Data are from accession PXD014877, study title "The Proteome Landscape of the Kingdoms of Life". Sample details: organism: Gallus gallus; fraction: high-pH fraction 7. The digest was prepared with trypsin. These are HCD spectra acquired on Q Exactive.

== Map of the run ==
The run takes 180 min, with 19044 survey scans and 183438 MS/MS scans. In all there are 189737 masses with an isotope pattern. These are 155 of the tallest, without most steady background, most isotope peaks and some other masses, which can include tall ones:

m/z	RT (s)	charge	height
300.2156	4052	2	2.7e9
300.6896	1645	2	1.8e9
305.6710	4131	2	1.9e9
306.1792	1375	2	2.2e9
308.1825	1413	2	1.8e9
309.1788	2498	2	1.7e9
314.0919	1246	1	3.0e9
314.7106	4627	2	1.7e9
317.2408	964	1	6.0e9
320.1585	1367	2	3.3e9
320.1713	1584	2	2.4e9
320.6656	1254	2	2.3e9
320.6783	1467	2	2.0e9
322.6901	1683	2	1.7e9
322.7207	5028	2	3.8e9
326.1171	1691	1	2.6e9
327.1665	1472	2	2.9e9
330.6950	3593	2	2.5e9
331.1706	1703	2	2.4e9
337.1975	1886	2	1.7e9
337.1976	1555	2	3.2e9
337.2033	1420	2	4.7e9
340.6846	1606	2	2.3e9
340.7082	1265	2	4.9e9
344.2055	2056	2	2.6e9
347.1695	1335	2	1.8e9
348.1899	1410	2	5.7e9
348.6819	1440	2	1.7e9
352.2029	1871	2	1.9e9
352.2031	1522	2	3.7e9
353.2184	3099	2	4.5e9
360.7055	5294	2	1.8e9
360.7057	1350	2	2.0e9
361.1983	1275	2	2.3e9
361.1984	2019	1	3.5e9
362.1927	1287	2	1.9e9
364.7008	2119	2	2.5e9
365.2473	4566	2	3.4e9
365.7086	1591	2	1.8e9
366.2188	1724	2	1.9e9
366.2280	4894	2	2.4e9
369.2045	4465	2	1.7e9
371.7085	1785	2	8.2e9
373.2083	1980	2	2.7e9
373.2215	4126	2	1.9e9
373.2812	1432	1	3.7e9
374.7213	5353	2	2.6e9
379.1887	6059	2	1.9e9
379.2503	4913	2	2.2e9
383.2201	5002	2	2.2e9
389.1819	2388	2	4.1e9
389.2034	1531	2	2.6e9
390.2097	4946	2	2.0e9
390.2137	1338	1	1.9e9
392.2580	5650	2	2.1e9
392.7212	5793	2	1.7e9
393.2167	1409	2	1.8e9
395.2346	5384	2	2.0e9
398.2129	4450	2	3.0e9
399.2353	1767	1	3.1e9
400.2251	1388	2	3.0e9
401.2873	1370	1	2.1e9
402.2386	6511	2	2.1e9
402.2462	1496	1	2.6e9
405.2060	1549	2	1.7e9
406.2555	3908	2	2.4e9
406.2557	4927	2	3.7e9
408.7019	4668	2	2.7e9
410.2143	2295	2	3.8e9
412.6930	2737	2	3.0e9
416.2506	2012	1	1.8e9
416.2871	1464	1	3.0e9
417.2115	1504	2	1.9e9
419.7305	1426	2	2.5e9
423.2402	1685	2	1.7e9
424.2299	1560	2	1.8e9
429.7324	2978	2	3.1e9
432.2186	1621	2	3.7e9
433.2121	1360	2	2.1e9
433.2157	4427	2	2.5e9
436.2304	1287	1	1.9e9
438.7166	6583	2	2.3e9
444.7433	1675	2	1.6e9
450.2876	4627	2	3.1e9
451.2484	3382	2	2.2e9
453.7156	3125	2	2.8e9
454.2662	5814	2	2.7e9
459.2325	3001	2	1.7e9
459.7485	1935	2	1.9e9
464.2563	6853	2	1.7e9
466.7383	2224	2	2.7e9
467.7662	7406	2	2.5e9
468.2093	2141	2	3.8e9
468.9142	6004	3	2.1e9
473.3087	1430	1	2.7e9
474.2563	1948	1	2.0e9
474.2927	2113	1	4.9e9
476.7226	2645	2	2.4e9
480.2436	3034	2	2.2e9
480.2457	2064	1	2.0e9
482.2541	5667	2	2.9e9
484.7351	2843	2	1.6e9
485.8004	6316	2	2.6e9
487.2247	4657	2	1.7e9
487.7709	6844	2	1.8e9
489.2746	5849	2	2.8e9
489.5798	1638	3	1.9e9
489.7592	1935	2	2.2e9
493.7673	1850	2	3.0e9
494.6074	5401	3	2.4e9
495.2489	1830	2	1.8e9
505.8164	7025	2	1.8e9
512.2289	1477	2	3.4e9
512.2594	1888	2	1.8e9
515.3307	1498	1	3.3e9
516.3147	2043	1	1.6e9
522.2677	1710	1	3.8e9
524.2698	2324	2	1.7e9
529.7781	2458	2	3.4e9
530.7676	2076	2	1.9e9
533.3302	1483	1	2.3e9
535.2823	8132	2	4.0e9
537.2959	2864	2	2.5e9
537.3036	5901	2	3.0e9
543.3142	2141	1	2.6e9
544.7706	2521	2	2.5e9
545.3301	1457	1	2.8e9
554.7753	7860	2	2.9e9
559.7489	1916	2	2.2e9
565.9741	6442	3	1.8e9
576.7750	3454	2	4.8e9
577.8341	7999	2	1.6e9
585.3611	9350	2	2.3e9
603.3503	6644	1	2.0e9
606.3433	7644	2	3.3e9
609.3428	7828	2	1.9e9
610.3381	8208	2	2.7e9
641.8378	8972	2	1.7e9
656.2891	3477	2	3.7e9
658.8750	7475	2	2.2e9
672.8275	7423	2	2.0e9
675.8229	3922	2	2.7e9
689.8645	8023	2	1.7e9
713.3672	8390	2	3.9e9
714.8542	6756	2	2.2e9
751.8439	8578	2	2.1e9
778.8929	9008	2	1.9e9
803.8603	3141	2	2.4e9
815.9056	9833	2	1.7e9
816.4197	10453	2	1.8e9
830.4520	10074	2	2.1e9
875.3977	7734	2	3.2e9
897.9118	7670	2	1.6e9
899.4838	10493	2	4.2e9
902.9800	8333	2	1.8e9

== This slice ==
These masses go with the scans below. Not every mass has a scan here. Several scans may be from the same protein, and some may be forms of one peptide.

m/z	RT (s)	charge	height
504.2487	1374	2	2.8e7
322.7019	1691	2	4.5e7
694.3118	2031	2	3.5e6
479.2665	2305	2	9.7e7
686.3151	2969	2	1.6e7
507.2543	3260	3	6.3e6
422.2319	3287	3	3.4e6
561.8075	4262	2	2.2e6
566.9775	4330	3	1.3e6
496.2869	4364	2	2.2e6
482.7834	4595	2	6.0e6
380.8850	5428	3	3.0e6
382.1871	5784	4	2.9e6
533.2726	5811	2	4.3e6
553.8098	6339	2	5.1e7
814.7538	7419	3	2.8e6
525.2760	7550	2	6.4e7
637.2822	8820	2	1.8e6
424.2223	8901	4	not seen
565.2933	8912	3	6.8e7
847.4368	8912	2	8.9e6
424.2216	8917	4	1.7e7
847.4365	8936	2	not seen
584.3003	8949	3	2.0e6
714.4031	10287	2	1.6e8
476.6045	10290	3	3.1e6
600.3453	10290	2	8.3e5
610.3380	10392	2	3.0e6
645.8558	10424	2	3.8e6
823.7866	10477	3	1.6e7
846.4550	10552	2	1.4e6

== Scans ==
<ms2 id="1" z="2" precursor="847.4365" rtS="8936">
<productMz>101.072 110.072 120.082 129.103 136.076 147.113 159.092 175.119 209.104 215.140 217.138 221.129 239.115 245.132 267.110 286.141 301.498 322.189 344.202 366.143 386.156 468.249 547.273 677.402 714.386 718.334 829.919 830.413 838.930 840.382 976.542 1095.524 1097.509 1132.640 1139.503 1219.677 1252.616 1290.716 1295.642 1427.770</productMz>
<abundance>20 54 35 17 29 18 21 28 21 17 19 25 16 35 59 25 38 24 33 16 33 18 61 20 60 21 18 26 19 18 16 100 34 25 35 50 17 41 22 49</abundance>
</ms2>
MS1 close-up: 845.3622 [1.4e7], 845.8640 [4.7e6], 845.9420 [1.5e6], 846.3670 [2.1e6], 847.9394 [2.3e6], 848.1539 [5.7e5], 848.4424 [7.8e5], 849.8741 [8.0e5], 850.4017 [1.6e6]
Peaks accounted for:
175.119: y1 +R
322.189: y2 +F
677.402: y5 +IIE
976.542: y8 +LAD
1132.640: y10 +GV
1219.677: y11 +S
1290.716: y12 +A
1427.770: y13 +H
714.386: y13(2+)
267.110: b2 +HE
718.334: b7
386.156: b3-H2O
239.115: a2
838.930: prec-NH3(2+)
209.104: int HA
110.072: Imm-H
120.082: Imm-F
Call: HEHASGVLADIIEFR, 99%
From: THO complex subunit 2 (THOC2, A0A8V0YJR6)

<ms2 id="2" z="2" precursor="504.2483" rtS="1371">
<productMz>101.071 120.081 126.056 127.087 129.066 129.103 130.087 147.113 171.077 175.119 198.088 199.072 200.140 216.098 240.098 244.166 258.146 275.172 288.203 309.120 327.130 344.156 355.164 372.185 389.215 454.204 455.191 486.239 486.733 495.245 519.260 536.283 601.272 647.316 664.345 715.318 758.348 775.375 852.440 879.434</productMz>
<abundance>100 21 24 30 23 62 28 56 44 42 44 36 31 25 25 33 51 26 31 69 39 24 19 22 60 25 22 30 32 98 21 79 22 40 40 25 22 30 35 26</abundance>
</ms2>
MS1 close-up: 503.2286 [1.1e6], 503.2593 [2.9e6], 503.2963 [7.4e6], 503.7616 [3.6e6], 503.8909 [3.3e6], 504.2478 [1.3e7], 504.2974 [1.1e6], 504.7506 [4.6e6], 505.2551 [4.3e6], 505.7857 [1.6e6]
Peaks accounted for:
147.113: y1 +K
275.172: y2 +Q
389.215: y3 +N
536.283: y4 +F
664.345: y5 +Q
879.434: y7 +SQ
216.098: b2 +QS
344.156: b3 +Q
129.103: y1-H2O
130.087: y1-NH3
258.146: y2-NH3
372.185: y3-NH3
519.260: y4-NH3
647.316: y5-NH3
775.375: y6-NH3
198.088: b2-H2O
199.072: b2-NH3
327.130: b3-NH3
454.204: b4-H2O
455.191: b4-NH3
601.272: b5-H2O
715.318: b6-H2O
101.071: a1
495.245: prec-H2O(2+)
120.081: Imm-F
Call: QSQQFNQK, 99%
From: THO complex subunit 2 (THOC2, A0A8V0YJR6)

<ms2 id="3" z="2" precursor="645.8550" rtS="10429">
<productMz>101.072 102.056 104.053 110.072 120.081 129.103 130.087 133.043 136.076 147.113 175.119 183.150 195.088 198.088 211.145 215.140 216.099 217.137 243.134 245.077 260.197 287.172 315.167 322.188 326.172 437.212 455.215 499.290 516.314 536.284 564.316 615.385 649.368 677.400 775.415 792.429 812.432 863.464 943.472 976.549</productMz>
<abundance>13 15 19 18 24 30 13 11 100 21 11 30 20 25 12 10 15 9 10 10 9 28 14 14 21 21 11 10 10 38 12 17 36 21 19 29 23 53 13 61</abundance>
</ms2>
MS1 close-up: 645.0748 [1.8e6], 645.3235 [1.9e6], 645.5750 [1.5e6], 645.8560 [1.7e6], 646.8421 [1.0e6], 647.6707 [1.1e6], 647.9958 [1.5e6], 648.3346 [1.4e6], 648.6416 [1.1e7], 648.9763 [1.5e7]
Against scan 1, this peptide measures about 403.16 Da lighter. Recurring here: scan 1's y1, y2, y5 and y8. Shifted by that mass: that scan's b7 to 315.167 (b4 here).
Peaks accounted for:
175.119: y1 +R
322.188: y2 +F
564.316: y4 +IE
677.400: y5 +I
792.429: y6 +D
863.464: y7 +A
976.549: y8 +L
216.099: b3 +ASG
315.167: b4 +V
499.290: b6 +LA
198.088: b3-H2O
287.172: a4
102.056: Imm-E
120.081: Imm-F
Call: ASGVLADIIEFR, 99%
From: THO complex subunit 2 (THOC2, A0A8V0YJR6)

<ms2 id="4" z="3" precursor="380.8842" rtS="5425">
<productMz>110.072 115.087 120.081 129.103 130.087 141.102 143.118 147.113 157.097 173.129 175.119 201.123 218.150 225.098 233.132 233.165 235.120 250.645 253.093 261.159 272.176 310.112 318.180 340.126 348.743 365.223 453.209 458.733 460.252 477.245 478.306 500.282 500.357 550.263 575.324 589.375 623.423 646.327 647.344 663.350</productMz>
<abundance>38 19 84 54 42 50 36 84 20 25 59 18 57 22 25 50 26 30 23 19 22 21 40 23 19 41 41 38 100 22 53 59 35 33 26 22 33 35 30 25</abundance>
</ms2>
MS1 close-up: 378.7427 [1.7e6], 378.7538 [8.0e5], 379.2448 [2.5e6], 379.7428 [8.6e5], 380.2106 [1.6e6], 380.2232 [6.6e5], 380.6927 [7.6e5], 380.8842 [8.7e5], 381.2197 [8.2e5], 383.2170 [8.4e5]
Peaks accounted for:
147.113: y1 +K
218.150: y2 +A
365.223: y3 +F
478.306: y4 +L
201.123: b2 +LS
453.209: b4 +HD
550.263: b5 +P
663.350: b6 +I
129.103: y1-H2O
130.087: y1-NH3
173.129: a2
340.126: int SHD
110.072: Imm-H
120.081: Imm-F
Call: LSHDPILFAK, 99%
From: THO complex subunit 2 (THOC2, A0A8V0YJR6)

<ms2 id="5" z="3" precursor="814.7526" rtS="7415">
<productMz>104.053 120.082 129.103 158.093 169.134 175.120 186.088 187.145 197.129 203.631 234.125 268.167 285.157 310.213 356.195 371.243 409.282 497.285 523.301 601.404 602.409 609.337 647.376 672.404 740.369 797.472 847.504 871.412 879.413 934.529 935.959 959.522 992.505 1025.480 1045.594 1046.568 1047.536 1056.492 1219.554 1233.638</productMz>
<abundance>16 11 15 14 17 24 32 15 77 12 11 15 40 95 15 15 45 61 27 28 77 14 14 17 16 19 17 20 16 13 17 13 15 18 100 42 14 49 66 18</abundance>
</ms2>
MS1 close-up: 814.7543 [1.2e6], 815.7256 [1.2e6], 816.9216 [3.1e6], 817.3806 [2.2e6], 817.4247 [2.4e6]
Peaks accounted for:
647.376: y6
1045.594: y10
523.301: y10(2+)
186.088: b2 +NA
285.157: b3 +V
356.195: b4 +A
129.103: y1-H2O
609.337: b7-H2O
158.093: a2
104.053: Imm-M
Call: NAVAATVQNGPGGAGMPTSLTINTAK with an M+1 precursor, 70%; NAVAATVQN(deam)GPGGAGMPTSLTINTAK, 15%
From: THO complex subunit 2 (THOC2, A0A8V0YJR6)

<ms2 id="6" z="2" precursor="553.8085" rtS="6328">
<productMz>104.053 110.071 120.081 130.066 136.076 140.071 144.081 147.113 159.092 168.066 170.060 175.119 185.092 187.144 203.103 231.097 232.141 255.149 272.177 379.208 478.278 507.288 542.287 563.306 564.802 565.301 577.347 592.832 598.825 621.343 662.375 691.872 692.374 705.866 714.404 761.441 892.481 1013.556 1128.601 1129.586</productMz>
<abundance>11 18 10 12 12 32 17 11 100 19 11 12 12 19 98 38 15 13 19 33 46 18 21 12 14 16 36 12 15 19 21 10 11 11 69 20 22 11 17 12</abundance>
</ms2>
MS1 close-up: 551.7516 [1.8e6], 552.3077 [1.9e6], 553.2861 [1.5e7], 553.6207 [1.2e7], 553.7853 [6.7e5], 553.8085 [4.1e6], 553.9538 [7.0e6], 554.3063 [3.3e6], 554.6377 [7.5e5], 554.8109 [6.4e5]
Peaks accounted for:
147.113: y1 +K
563.306: y5
662.375: y6 +V
761.441: y7 +V
892.481: y8 +M
187.144: a2
104.053: Imm-M
Call: LTMVVLSSEK, 90%
From: THO complex subunit 2 (THOC2, A0A8V0YJR6)

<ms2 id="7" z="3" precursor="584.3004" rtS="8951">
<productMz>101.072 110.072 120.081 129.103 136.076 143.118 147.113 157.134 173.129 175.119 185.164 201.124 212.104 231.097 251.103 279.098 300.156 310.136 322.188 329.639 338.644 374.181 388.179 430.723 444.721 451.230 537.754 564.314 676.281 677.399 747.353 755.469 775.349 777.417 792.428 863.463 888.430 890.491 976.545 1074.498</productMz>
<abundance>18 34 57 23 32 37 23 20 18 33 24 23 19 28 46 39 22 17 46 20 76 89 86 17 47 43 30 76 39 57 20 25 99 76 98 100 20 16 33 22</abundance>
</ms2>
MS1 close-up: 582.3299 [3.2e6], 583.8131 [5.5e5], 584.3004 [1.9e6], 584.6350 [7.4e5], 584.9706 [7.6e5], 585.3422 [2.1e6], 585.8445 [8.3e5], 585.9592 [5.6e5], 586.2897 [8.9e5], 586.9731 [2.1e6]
Peaks accounted for:
175.119: y1 +R
322.188: y2 +F
451.230: y3 +E
564.314: y4 +I
677.399: y5 +I
792.428: y6 +D
863.463: y7 +A
976.545: y8 +L
231.097: b3(2+) +H(cam)EH
310.136: b5(2+) +AS
676.281: b6 +G
338.644: b6(2+)
775.349: b7 +V
388.179: b7(2+)
888.430: b8 +L
444.721: b8(2+)
1074.498: b10 +AD
537.754: b10(2+)
329.639: b6-H2O(2+)
747.353: a7
300.156: int LAD
110.072: Imm-H
120.081: Imm-F
Call: H(cam)EHASGVLADIIEFR, 30%; HEH(cam)ASGVLADIIEFR, 25%; (cam)-HEHASGVLADIIEFR, 10%; HE(cam)HASGVLADIIEFR, 5%
From: THO complex subunit 2 (THOC2, A0A8V0YJR6), if the peptide is right

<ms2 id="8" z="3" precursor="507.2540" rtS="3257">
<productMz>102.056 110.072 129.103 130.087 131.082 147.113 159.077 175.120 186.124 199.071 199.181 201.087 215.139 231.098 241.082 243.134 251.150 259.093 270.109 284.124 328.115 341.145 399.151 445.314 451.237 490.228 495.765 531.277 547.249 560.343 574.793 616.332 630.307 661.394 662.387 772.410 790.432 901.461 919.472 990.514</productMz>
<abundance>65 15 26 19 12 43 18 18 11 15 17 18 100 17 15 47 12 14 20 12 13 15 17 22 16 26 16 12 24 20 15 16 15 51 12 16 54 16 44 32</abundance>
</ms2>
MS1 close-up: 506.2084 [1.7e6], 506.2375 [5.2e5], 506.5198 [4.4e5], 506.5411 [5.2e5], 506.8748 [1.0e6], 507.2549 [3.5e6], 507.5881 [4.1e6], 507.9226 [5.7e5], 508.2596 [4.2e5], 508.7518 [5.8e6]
Peaks accounted for:
147.113: y1 +K
445.314: y3 +K(cam)L
560.343: y4 +D
661.394: y5 +T
790.432: y6 +E
919.472: y7 +E
990.514: y8 +A
495.765: y8(2+)
531.277: y9(2+) +A
574.793: y10(2+) +S
243.134: b2 +LE
129.103: y1-H2O
130.087: y1-NH3
772.410: y6-H2O
901.461: y7-H2O
451.237: y7-H2O(2+)
630.307: y11-H2O(2+)
215.139: a2
131.082: int SA-CO
159.077: int SA
201.087: int AE
231.098: int ET
241.082: int EE-H2O
259.093: int EE
102.056: Imm-E
Call: LEESAAEETDK(cam)LK, 75%
From: THO complex subunit 2 (THOC2, A0A8V0YJR6), if the peptide is right

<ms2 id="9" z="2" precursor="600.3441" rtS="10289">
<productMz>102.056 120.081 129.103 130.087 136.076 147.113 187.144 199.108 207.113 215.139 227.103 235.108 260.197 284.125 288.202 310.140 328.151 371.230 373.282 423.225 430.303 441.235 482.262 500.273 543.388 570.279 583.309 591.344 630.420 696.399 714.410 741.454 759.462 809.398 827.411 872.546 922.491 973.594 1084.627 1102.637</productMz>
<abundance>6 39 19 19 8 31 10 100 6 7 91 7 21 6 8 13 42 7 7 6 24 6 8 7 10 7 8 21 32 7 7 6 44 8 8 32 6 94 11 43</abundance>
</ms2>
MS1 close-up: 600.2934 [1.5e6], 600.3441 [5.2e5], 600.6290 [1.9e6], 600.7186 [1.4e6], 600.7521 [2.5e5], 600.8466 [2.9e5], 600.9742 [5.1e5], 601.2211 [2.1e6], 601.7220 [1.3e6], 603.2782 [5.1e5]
Peaks accounted for:
147.113: y1 +K
260.197: y2 +I
373.282: y3 +L
430.303: y4 +G
543.388: y5 +L
630.420: y6 +S
759.462: y7 +E
872.546: y8 +L
973.594: y9 +T
1102.637: y10 +E
227.103: b2 +PE
328.151: b3 +T
441.235: b4 +L
570.279: b5 +E
827.411: b8 +SLG
129.103: y1-H2O
130.087: y1-NH3
741.454: y7-H2O
371.230: y7-H2O(2+)
1084.627: y10-H2O
310.140: b3-H2O
423.225: b4-H2O
809.398: b8-H2O
922.491: b9-H2O
199.108: a2
591.344: prec-H2O(2+)
187.144: int TL-CO
215.139: int TL
102.056: Imm-E
Call: PETLESLGLIK, 90%
From: THO complex subunit 2 (THOC2, A0A8V0YJR6)

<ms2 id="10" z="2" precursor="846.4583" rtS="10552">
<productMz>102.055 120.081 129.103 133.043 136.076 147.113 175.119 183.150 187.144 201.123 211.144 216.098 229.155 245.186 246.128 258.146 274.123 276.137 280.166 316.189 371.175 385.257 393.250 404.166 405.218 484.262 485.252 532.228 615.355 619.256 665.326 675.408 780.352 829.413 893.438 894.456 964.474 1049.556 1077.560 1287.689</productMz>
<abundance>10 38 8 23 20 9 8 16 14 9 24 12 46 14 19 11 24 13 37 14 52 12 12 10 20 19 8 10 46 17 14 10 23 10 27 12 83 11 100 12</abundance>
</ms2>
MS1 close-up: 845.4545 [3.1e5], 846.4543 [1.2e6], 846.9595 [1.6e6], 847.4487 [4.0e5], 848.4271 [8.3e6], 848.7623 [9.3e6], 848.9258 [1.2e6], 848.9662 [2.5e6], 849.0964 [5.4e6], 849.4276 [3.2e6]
Peaks accounted for:
245.186: y2 +LL
405.218: y3 +C(cam)
615.355: y5 +PL
665.326: b6
780.352: b7 +D
893.438: b8 +L
964.474: b9 +A
1077.560: b10 +L
1287.689: b12 +PL
371.175: int PLC(cam)
484.262: int LPLC(cam)
133.043: Imm-C(cam)
Call: DALLDHDLALPLC(cam)LL, 99%
From: THO complex subunit 2 (THOC2, A0A8V0YJR6)

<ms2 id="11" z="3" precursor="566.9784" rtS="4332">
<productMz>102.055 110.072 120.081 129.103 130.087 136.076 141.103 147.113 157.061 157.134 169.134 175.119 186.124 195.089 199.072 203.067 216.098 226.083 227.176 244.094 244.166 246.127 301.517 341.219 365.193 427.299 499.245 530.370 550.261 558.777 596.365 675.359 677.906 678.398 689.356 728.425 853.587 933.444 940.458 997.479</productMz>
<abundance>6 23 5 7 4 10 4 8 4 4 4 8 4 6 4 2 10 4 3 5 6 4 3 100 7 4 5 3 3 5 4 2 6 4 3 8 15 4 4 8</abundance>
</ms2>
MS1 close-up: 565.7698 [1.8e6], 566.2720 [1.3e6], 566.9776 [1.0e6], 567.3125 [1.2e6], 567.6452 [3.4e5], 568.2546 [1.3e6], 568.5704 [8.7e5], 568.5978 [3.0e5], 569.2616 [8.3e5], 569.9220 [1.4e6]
Peaks accounted for:
147.113: y1 +K
530.370: y4 +VK(cam)V
853.587: y7 +PLL
427.299: y7(2+)
596.365: y10(2+) +NSH
677.906: y11(2+) +Y
728.425: y12(2+) +T
244.094: b2 +NE
129.103: y1-H2O
130.087: y1-NH3
226.083: b2-H2O
216.098: a2
102.055: Imm-E
110.072: Imm-H
136.076: Imm-Y
Call: NETYNSHPLLVK(cam)VK, 40%
From: THO complex subunit 2 (THOC2, A0A8V0YJR6), if the peptide is right

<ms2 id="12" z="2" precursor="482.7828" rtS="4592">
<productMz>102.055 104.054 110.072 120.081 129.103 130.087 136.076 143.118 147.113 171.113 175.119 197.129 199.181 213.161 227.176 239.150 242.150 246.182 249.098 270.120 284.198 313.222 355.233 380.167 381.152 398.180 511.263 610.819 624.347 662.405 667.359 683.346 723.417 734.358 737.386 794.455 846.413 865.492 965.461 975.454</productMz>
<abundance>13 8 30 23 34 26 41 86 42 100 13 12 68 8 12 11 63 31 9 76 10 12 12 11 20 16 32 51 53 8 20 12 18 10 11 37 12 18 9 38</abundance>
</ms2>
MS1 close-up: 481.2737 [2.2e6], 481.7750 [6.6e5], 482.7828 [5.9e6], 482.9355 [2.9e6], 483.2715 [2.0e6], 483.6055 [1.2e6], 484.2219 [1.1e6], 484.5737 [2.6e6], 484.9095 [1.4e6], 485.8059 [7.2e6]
Peaks accounted for:
270.120: y2 +HN
398.180: y3 +Q
511.263: y4 +L
624.347: y5 +L
723.417: y6 +V
794.455: y7 +A
865.492: y8 +A
171.113: b2 +VA
242.150: b3 +A
380.167: y3-H2O
381.152: y3-NH3
143.118: a2
199.181: int LL-CO
213.161: int VL
227.176: int LL
284.198: int AVL
355.233: int LLQ
110.072: Imm-H
Call: VAAVLLQHN, 99%
From: THO complex subunit 2 (THOC2, A0A8V0YJR6)

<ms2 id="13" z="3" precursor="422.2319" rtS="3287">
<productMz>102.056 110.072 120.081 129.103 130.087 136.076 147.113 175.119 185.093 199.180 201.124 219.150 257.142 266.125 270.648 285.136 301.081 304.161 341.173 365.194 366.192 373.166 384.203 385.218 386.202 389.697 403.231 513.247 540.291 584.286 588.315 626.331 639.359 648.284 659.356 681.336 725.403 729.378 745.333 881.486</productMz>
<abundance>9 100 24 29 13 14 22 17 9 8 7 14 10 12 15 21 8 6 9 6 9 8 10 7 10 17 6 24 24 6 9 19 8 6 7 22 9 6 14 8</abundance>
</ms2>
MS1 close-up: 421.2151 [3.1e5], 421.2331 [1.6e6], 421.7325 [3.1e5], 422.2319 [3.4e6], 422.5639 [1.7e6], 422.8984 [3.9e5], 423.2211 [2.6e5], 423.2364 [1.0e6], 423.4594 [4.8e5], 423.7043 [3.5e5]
Peaks accounted for:
147.113: y1 +K
403.231: y3 +QQ
540.291: y4 +H
270.648: y4(2+)
639.359: y5 +V
881.486: y7 +EL
285.136: b2 +HF
384.203: b3 +V
513.247: b4 +E
626.331: b5 +L
725.403: b6 +V
129.103: y1-H2O
130.087: y1-NH3
385.218: y3-H2O
386.202: y3-NH3
366.192: b3-H2O
257.142: a2
266.125: int HQ
365.194: int VHQ
102.056: Imm-E
110.072: Imm-H
120.081: Imm-F
Call: HFVELVHQQK, 99%
From: THO complex subunit 2 (THOC2, A0A8V0YJR6)

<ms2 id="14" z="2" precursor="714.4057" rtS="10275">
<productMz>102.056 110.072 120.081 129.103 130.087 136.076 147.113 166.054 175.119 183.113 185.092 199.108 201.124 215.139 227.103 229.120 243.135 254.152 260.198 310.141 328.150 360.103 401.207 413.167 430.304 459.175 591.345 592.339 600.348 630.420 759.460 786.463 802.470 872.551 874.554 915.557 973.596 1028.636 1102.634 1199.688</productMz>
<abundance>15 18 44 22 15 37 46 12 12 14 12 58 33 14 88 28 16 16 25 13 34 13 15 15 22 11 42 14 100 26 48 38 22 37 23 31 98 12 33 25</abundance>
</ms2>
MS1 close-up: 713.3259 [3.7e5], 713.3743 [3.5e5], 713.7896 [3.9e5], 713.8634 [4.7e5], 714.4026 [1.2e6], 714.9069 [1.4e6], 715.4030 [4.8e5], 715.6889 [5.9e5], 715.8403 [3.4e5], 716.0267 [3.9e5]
Compared with scan 9, the neutral mass is about 228.12 Da heavier. Recurring here: that scan's y1, y2, y4, y6, y7, y8, y9 and y10.
Peaks accounted for:
147.113: y1 +K
260.198: y2 +I
430.304: y4 +GL
630.420: y6 +SL
759.460: y7 +E
872.551: y8 +L
973.596: y9 +T
1102.634: y10 +E
1199.688: y11 +P
600.348: y11(2+)
229.120: b2 +LD
129.103: y1-H2O
130.087: y1-NH3
591.345: y11-H2O(2+)
201.124: a2
199.108: int PE-CO
215.139: int TL
227.103: int PE
243.135: int LE
310.141: int PET-H2O
328.150: int PET
102.056: Imm-E
Call: LDPETLESLGLIK, 99%
From: THO complex subunit 2 (THOC2, A0A8V0YJR6)

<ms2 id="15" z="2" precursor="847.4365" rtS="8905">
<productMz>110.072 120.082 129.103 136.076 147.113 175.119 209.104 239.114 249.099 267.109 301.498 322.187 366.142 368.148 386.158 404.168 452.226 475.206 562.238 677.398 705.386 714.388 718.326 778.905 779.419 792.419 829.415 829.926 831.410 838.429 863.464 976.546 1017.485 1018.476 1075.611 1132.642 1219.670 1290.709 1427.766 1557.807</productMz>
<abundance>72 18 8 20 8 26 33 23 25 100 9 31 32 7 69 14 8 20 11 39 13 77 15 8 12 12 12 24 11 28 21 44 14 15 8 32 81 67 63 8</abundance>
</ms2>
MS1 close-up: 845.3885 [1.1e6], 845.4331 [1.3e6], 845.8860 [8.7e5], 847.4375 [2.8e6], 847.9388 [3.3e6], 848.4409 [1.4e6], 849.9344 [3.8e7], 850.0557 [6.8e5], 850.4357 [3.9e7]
The same precursor as scan 1. Shared peaks include scan 1's y2, y5, y8, y10, y11, y12, y13 and y13(2+).
Peaks accounted for:
175.119: y1 +R
322.187: y2 +F
677.398: y5 +IIE
792.419: y6 +D
863.464: y7 +A
976.546: y8 +L
1075.611: y9 +V
1132.642: y10 +G
1219.670: y11 +S
1290.709: y12 +A
1427.766: y13 +H
714.388: y13(2+)
778.905: y14(2+) +E
267.109: b2 +HE
404.168: b3 +H
475.206: b4 +A
562.238: b5 +S
718.326: b7 +GV
831.410: b8 +L
1017.485: b10 +AD
705.386: y13-H2O(2+)
249.099: b2-H2O
386.158: b3-H2O
239.114: a2
838.429: prec-H2O(2+)
209.104: int HA
110.072: Imm-H
120.082: Imm-F
Call: HEHASGVLADIIEFR, 99%
From: THO complex subunit 2 (THOC2, A0A8V0YJR6)

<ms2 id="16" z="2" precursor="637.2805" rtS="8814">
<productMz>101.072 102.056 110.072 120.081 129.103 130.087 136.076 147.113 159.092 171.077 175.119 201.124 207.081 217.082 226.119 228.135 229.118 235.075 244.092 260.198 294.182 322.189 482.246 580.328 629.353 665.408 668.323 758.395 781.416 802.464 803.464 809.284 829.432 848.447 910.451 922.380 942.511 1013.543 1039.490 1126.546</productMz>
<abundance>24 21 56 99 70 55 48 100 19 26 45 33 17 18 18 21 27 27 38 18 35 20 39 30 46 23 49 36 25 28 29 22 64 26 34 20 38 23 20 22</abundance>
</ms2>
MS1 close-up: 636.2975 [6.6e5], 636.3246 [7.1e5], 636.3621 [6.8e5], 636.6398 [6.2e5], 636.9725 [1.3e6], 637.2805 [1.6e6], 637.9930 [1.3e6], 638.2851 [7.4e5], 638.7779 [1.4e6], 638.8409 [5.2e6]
Peaks accounted for:
147.113: y1 +K
294.182: y2 +F
482.246: y4 +GM
668.323: y5 +W
781.416: y6 +L
910.451: y7 +E
1039.490: y8 +E
235.075: b2 +M(ox)S
129.103: y1-H2O
130.087: y1-NH3
171.077: b2-CH4SO
207.081: a2
102.056: Imm-E
120.081: Imm-F
159.092: Imm-W
Call: M(ox)SEELWGMFK, 99%
From: THO complex subunit 2 (THOC2, A0A8V0YJR6)

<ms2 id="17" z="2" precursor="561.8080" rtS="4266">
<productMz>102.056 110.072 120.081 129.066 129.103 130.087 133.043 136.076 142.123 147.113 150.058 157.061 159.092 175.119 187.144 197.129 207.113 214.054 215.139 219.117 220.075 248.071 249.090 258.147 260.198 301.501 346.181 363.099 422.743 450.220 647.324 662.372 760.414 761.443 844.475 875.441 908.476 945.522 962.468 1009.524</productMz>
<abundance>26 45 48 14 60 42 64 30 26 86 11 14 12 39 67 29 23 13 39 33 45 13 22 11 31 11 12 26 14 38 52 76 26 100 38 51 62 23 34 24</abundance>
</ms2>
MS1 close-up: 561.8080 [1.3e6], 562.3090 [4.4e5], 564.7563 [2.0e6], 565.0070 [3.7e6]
Against scan 6, the neutral mass is about 16.00 Da heavier. Recurring here: that scan's y1, y6 and y7. Shifted by that mass: scan 6's y8 to 908.476.
Peaks accounted for:
147.113: y1 +K
450.220: y4 +SSE
662.372: y6 +VL
761.443: y7 +V
908.476: y8 +M(ox)
1009.524: y9 +T
215.139: b2 +LT
129.103: y1-H2O
130.087: y1-NH3
258.147: y2-H2O
844.475: y8-CH4SO
945.522: y9-CH4SO
197.129: b2-H2O
187.144: a2
249.090: int TM(ox)
346.181: int M(ox)VV
102.056: Imm-E
Call: LTM(ox)VVLSSEK, 99%
From: THO complex subunit 2 (THOC2, A0A8V0YJR6)

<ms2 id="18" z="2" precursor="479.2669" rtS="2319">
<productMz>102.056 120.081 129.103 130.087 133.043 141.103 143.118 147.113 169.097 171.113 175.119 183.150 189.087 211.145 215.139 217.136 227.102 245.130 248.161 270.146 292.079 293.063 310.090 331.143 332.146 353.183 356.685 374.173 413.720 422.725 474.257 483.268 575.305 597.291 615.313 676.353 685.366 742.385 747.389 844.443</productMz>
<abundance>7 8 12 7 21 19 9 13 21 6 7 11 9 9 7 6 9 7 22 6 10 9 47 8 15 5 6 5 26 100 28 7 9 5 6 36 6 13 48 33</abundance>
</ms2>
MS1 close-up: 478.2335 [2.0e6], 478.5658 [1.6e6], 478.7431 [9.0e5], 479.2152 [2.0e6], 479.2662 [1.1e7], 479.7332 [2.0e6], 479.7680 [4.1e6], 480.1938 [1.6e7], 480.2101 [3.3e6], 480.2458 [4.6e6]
Peaks accounted for:
147.113: y1 +K
248.161: y2 +T
474.257: y4 +PE
575.305: y5 +T
676.353: y6 +T
747.389: y7 +A
844.443: y8 +P
422.725: y8(2+)
211.145: b2 +IP
129.103: y1-H2O
130.087: y1-NH3
413.720: y8-H2O(2+)
183.150: a2
141.103: int PA-CO
169.097: int PA
227.102: int PE
270.146: int PAT
597.291: int PATTPE
102.056: Imm-E
Call: IPATTPETK, 99%
From: THO complex subunit 2 (THOC2, A0A8V0YJR6)

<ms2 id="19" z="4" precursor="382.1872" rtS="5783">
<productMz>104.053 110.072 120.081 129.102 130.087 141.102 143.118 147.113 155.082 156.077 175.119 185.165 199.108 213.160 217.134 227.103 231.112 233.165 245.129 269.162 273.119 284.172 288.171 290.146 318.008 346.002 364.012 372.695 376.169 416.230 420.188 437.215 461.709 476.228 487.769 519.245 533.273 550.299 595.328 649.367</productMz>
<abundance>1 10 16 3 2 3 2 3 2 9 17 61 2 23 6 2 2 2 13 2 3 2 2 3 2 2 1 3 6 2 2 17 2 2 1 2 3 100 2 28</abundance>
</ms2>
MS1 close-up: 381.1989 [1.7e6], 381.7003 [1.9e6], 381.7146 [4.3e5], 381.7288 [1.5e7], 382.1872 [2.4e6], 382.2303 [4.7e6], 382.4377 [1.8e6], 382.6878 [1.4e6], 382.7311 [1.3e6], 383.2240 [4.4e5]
Peaks accounted for:
147.113: y1 +K
284.172: y2 +H
519.245: y8(2+)
245.129: b2 +PF
376.169: b3 +M
129.102: y1-H2O
130.087: y1-NH3
461.709: y7-H2O(2+)
217.134: a2
104.053: Imm-M
110.072: Imm-H
120.081: Imm-F
Call: PFMIPENEFHHK, 85%
From: THO complex subunit 2 (THOC2, A0A8V0YJR6)

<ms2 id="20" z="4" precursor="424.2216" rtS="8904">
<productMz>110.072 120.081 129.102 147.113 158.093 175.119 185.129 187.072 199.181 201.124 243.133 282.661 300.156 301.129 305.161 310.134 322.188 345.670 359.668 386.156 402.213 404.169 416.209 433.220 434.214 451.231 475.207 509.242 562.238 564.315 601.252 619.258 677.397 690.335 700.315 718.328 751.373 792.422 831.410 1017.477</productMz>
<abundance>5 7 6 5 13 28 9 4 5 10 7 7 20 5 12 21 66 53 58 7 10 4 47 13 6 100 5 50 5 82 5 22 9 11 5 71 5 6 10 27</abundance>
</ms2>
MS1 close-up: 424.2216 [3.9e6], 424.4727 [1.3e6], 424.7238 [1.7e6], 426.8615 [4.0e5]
Same neutral mass as scan 1, in a different charge state. Shared peaks include that scan's b7, y1, y2 and y5.
Peaks accounted for:
175.119: y1 +R
322.188: y2 +F
451.231: y3 +E
564.315: y4 +I
282.661: y4(2+)
677.397: y5 +I
792.422: y6 +D
404.169: b3 +HEH
475.207: b4 +A
562.238: b5 +S
619.258: b6 +G
310.134: b6(2+)
718.328: b7 +V
359.668: b7(2+)
831.410: b8 +L
416.209: b8(2+)
1017.477: b10 +AD
509.242: b10(2+)
158.093: y1-NH3
305.161: y2-NH3
433.220: y3-H2O
386.156: b3-H2O
601.252: b6-H2O
301.129: b6-H2O(2+)
700.315: b7-H2O
751.373: b14-H2O(2+)
690.335: a7
185.129: int LA
187.072: int AD
243.133: int IE
300.156: int LAD
110.072: Imm-H
120.081: Imm-F
Call: HEHASGVLADIIEFR, 99%
From: THO complex subunit 2 (THOC2, A0A8V0YJR6)

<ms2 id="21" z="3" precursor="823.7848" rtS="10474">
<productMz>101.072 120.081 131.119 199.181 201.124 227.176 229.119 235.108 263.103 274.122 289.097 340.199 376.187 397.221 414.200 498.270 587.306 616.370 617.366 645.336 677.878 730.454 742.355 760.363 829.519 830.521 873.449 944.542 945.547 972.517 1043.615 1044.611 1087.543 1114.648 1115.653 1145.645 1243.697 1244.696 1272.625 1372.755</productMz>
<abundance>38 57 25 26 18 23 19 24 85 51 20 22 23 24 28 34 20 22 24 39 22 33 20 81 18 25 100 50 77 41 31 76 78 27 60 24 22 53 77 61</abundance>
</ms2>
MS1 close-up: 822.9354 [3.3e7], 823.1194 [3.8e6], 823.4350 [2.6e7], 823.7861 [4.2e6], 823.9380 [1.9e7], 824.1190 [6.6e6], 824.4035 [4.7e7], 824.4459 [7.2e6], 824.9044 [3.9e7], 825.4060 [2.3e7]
Peaks accounted for:
616.370: y5
1044.611: y9
1145.645: y10 +T
1372.755: y12 +NI
227.176: b2 +LI
677.878: y12-H2O(2+)
199.181: a2
101.072: Imm-Q
Call: LIAELGQDLSGNITSDLILENIK, 60%
From: THO complex subunit 2 (THOC2, A0A8V0YJR6), if the peptide is right

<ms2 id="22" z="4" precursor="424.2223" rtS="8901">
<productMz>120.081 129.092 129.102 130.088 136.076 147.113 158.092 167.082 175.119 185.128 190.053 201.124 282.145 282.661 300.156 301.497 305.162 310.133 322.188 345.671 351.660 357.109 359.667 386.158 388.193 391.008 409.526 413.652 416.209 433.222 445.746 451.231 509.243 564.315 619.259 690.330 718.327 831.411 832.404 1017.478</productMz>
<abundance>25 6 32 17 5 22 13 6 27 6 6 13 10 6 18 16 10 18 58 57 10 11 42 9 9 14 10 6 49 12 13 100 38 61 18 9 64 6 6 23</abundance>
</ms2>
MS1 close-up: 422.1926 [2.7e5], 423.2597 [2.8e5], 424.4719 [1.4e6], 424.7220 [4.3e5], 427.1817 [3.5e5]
Same neutral mass as scan 1, at another charge. Recurring here: scan 1's b7, y1 and y2.
Peaks accounted for:
175.119: y1 +R
322.188: y2 +F
451.231: y3 +E
564.315: y4 +I
282.661: y4(2+)
619.259: b6
310.133: b6(2+)
718.327: b7 +V
359.667: b7(2+)
831.411: b8 +L
416.209: b8(2+)
1017.478: b10 +AD
509.243: b10(2+)
158.092: y1-NH3
305.162: y2-NH3
433.222: y3-H2O
386.158: b3-H2O
690.330: a7
185.128: int LA
300.156: int LAD
120.081: Imm-F
Call: HEHASGVLADIIEFR, 99%
From: THO complex subunit 2 (THOC2, A0A8V0YJR6)

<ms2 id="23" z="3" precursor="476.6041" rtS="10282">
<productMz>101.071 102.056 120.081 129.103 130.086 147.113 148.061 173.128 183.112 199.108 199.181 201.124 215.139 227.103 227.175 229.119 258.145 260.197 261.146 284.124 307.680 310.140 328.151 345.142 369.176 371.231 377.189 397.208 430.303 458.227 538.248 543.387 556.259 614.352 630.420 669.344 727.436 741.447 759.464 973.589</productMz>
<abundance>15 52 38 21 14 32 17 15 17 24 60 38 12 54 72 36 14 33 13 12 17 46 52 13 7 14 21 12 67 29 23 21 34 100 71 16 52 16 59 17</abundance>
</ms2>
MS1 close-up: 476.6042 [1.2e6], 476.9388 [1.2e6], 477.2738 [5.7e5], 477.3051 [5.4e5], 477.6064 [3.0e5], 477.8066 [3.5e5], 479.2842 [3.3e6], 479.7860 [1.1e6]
The same neutral mass as scan 14, at another charge and at about the same time. Shared peaks include that scan's b2, y1, y2, y4, y6, y7 and y9.
Peaks accounted for:
147.113: y1 +K
260.197: y2 +I
430.303: y4 +GL
543.387: y5 +L
630.420: y6 +S
759.464: y7 +E
973.589: y9 +TL
229.119: b2 +LD
556.259: b5 +PET
669.344: b6 +L
129.103: y1-H2O
130.086: y1-NH3
741.447: y7-H2O
371.231: y7-H2O(2+)
538.248: b5-H2O
201.124: a2
258.145: int SLG
310.140: int PET-H2O
328.151: int PET
102.056: Imm-E
Call: LDPETLESLGLIK, 99%
From: THO complex subunit 2 (THOC2, A0A8V0YJR6)

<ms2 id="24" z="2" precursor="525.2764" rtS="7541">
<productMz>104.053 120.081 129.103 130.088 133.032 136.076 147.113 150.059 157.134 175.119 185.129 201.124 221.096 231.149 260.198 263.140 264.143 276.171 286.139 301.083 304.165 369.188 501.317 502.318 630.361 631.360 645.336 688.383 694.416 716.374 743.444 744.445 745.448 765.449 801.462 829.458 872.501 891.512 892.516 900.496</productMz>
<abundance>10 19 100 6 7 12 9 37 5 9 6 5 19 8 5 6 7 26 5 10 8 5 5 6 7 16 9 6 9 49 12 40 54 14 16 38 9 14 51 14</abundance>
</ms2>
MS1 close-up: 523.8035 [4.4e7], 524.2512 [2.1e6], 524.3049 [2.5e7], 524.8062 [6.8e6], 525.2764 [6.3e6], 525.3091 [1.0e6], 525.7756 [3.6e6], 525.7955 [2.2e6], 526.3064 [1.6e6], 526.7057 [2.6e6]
Peaks accounted for:
150.059: y1 +M
221.096: y2 +A
369.188: b3 +RPD
645.336: b5 +LY
716.374: b6 +A
829.458: b7 +L
900.496: b8 +A
688.383: a6
801.462: a7
872.501: a8
104.053: Imm-M
136.076: Imm-Y
Call: RPDLYALAM, 99%
From: THO complex subunit 2 (THOC2, A0A8V0YJR6)

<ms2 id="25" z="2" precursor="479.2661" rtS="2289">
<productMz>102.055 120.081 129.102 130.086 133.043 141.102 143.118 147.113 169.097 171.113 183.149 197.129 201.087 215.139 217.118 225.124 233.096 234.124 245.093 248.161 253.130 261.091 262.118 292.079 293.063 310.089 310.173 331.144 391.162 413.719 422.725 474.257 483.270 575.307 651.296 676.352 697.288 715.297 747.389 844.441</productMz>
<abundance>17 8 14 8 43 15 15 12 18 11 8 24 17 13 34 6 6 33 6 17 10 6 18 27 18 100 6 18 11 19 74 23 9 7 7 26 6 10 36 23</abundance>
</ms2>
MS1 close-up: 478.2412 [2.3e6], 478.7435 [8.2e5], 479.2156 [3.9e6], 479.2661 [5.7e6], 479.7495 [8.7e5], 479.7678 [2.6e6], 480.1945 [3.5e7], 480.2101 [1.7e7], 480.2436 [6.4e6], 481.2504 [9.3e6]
The same precursor as scan 18. Recurring here: that scan's y1, y2, y4, y5, y6, y7, y8 and y8(2+).
Peaks accounted for:
147.113: y1 +K
248.161: y2 +T
474.257: y4 +PE
575.307: y5 +T
676.352: y6 +T
747.389: y7 +A
844.441: y8 +P
422.725: y8(2+)
129.102: y1-H2O
130.086: y1-NH3
413.719: y8-H2O(2+)
183.149: a2
102.055: Imm-E
Call: IPATTPETK, 99%
From: THO complex subunit 2 (THOC2, A0A8V0YJR6)

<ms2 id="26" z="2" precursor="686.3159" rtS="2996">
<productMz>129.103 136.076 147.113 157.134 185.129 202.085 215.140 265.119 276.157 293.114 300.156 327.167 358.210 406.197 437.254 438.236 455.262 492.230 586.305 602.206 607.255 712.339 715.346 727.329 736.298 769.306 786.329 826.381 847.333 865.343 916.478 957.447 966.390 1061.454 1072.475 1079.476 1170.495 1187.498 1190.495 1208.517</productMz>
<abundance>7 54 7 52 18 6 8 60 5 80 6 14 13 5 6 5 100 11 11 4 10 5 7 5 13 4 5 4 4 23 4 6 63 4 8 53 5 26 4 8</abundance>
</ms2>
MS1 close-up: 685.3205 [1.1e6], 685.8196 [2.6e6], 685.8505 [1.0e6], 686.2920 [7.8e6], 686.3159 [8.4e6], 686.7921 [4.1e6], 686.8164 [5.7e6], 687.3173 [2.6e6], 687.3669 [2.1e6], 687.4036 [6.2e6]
Peaks accounted for:
147.113: y1 +K
358.210: y3 +PN
455.262: y4 +P
586.305: y5 +M
715.346: y6 +E
957.447: y8 +NQ
1072.475: y9 +D
1187.498: y10 +D
185.129: b2 +AI
300.156: b3 +D
786.329: b7
129.103: y1-H2O
437.254: y4-H2O
438.236: y4-NH3
826.381: y7-NH3
769.306: b7-NH3
157.134: a2
Call: AIDDNQEMPPNK, 99%
From: THO complex subunit 2 (THOC2, A0A8V0YJR6)
Likely also present: YEITEEDSEEK (2+, m/z 686.29): y2 276.157, b2 293.114, b3 406.197, y4 492.230, y5 607.255, y6 736.298, y7 865.343, y8 966.390, y9 1079.476, y10 1208.517

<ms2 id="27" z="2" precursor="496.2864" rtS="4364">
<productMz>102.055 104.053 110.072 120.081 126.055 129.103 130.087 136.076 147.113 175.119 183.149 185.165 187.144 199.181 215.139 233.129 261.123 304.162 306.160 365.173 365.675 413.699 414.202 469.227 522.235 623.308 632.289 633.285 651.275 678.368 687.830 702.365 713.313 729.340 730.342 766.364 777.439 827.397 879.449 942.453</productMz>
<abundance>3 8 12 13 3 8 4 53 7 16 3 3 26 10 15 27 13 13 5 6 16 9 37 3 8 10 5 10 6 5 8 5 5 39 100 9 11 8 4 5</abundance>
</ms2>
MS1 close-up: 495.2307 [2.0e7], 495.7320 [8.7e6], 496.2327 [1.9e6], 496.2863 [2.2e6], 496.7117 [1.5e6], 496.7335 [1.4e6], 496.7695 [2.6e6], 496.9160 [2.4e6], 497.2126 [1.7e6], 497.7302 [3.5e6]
Peaks accounted for:
147.113: y1 +K
678.368: y6
777.439: y7 +V
215.139: b2 +TI
129.103: y1-H2O
130.087: y1-NH3
187.144: a2
102.055: Imm-E
Call: TIVTTIESK, 60%
From: THO complex subunit 2 (THOC2, A0A8V0YJR6), if the peptide is right

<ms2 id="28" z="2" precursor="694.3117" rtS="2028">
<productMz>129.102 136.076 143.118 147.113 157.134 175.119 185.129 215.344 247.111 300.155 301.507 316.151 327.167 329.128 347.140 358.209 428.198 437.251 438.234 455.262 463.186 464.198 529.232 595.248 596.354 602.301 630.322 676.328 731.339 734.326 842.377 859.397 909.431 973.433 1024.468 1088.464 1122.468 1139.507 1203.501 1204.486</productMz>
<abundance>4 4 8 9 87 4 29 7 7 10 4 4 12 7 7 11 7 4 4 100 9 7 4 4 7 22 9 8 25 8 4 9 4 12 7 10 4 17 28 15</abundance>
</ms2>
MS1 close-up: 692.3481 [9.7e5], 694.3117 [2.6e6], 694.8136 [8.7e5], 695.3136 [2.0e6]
Compared with scan 26, the neutral mass is about 15.99 Da heavier. The peaks in common include scan 26's b2, b3, y1, y3 and y4. Moved by the same mass: that scan's y5 to 602.301, y6 to 731.339, y8 to 973.433, y9 to 1088.464, y10 to 1203.501.
Peaks accounted for:
147.113: y1 +K
358.209: y3 +PN
455.262: y4 +P
602.301: y5 +M(ox)
731.339: y6 +E
859.397: y7 +Q
973.433: y8 +N
1088.464: y9 +D
1203.501: y10 +D
185.129: b2 +AI
300.155: b3 +D
529.232: b5 +DN
129.102: y1-H2O
437.251: y4-H2O
438.234: y4-NH3
842.377: y7-NH3
1024.468: y9-CH4SO
157.134: a2
Call: AIDDNQEM(ox)PPNK, 99%
From: THO complex subunit 2 (THOC2, A0A8V0YJR6)

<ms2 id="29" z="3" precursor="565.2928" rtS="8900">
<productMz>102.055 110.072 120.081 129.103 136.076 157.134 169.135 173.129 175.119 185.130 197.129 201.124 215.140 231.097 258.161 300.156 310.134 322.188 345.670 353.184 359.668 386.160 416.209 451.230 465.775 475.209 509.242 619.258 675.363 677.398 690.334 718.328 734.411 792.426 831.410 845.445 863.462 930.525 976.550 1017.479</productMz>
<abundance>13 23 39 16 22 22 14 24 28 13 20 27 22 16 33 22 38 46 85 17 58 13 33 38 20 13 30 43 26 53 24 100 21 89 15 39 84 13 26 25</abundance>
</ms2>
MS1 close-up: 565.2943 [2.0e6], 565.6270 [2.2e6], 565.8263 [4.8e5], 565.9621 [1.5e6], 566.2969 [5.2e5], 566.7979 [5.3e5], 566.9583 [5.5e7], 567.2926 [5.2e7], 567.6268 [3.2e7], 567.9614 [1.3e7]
The same neutral mass as scan 20, in a different charge state and at about the same time. Shared peaks include scan 20's b8(2+), b10, b10(2+), y1, y2, y3, y5 and y6.
Peaks accounted for:
175.119: y1 +R
322.188: y2 +F
451.230: y3 +E
677.398: y5 +II
792.426: y6 +D
863.462: y7 +A
976.550: y8 +L
475.209: b4
619.258: b6 +SG
310.134: b6(2+)
718.328: b7 +V
359.668: b7(2+)
831.410: b8 +L
416.209: b8(2+)
1017.479: b10 +AD
509.242: b10(2+)
845.445: y7-H2O
386.160: b3-H2O
690.334: a7
157.134: int LA-CO
185.130: int LA
300.156: int LAD
102.055: Imm-E
110.072: Imm-H
120.081: Imm-F
Call: HEHASGVLADIIEFR, 99%
From: THO complex subunit 2 (THOC2, A0A8V0YJR6)

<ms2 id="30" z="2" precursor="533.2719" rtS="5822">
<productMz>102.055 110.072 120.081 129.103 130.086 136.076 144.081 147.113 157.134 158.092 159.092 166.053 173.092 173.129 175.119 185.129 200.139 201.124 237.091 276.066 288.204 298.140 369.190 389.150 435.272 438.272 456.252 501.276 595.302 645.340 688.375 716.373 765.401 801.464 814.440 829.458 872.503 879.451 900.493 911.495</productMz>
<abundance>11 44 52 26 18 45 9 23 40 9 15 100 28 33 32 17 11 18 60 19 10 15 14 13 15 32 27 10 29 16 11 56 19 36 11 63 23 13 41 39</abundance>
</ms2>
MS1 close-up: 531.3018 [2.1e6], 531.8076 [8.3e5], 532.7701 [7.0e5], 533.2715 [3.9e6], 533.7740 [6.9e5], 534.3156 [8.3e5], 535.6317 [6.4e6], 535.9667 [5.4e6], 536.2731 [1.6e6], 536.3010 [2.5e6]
Against scan 24, this peptide measures about 15.99 Da heavier. The peaks in common include that scan's b3, b5, b6, b7 and b8. Shifted by that mass: that scan's y1 to 166.053, y2 to 237.091.
Peaks accounted for:
166.053: y1 +M(ox)
237.091: y2 +A
369.190: b3 +RPD
645.340: b5 +LY
716.373: b6 +A
829.458: b7 +L
900.493: b8 +A
102.055: y1-CH4SO
173.092: y2-CH4SO
688.375: a6
801.464: a7
872.503: a8
501.276: prec-CH4SO(2+)
136.076: Imm-Y
Call: RPDLYALAM(ox), 99%
From: THO complex subunit 2 (THOC2, A0A8V0YJR6)

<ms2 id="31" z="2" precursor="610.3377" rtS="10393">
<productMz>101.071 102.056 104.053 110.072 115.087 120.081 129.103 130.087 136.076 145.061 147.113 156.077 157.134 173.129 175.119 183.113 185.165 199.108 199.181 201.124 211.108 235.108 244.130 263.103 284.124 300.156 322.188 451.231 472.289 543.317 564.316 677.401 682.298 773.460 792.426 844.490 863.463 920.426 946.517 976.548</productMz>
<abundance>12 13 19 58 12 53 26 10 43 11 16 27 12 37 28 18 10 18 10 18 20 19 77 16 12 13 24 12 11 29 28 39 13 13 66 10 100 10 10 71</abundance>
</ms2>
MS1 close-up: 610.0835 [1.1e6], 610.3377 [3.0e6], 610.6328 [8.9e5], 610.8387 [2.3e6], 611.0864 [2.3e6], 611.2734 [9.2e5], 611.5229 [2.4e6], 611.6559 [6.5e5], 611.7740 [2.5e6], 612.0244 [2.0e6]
Compared with scan 3, the neutral mass is about 71.03 Da lighter. Shared peaks include scan 3's y1, y2, y4, y5, y6, y7 and y8. Shifted by that mass: that scan's b3 to 145.061 (b2 here), b4 to 244.130 (b3 here).
Peaks accounted for:
175.119: y1 +R
322.188: y2 +F
451.231: y3 +E
564.316: y4 +I
677.401: y5 +I
792.426: y6 +D
863.463: y7 +A
976.548: y8 +L
145.061: b2 +SG
244.130: b3 +V
300.156: int LAD
102.056: Imm-E
120.081: Imm-F
Call: SGVLADIIEFR, 99%
From: THO complex subunit 2 (THOC2, A0A8V0YJR6)

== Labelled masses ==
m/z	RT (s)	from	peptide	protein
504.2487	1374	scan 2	QSQQFNQK	THOC2
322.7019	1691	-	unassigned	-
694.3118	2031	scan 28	AIDDNQEM(ox)PPNK	THOC2
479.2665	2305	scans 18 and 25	IPATTPETK	THOC2
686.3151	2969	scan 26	AIDDNQEMPPNK	THOC2
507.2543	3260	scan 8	LEESAAEETDK(cam)LK (uncertain)	THOC2, if the peptide is right
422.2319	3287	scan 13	HFVELVHQQK	THOC2
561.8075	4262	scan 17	LTM(ox)VVLSSEK	THOC2
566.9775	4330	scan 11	NETYNSHPLLVK(cam)VK (only a guess)	THOC2, if the peptide is right
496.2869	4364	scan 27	TIVTTIESK (uncertain)	THOC2, if the peptide is right
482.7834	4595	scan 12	VAAVLLQHN	THOC2
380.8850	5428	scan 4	LSHDPILFAK	THOC2
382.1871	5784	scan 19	PFMIPENEFHHK	THOC2
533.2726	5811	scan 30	RPDLYALAM(ox)	THOC2
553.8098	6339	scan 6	LTMVVLSSEK	THOC2
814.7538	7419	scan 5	NAVAATVQNGPGGAGMPTSLTINTAK with an M+1 precursor (uncertain)	THOC2
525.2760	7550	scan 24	RPDLYALAM	THOC2
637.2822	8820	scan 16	M(ox)SEELWGMFK	THOC2
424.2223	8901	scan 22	HEHASGVLADIIEFR	THOC2
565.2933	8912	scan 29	HEHASGVLADIIEFR	THOC2
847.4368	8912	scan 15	HEHASGVLADIIEFR	THOC2
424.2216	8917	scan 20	HEHASGVLADIIEFR	THOC2
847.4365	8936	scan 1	HEHASGVLADIIEFR	THOC2
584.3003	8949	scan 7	H(cam)EHASGVLADIIEFR (only a guess)	THOC2, if the peptide is right
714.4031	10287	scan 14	LDPETLESLGLIK	THOC2
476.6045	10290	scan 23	LDPETLESLGLIK	THOC2
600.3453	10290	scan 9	PETLESLGLIK	THOC2
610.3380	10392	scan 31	SGVLADIIEFR	THOC2
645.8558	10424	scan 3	ASGVLADIIEFR	THOC2
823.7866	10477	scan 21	LIAELGQDLSGNITSDLILENIK (uncertain)	THOC2, if the peptide is right
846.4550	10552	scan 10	DALLDHDLALPLC(cam)LL	THOC2

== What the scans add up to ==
- Scans 1, 2, 3, 4, 5, 6, 9, 10, 12, 13, 14, 15, 16, 17, 18, 19, 20, 22, 23, 24, 25, 26, 28, 29, 30 and 31: 17 peptides of THO complex subunit 2 (THOC2, A0A8V0YJR6). These scans cover residues 60-74, 124-144, 266-274, 310-319, 439-448, 515-524, 742-756, 923-934, 1009-1018, 1170-1178, 1189-1200, 1206-1231 and 1299-1307 of its 1607 residues. Scans 7, 8, 11, 21 and 27 may belong here too.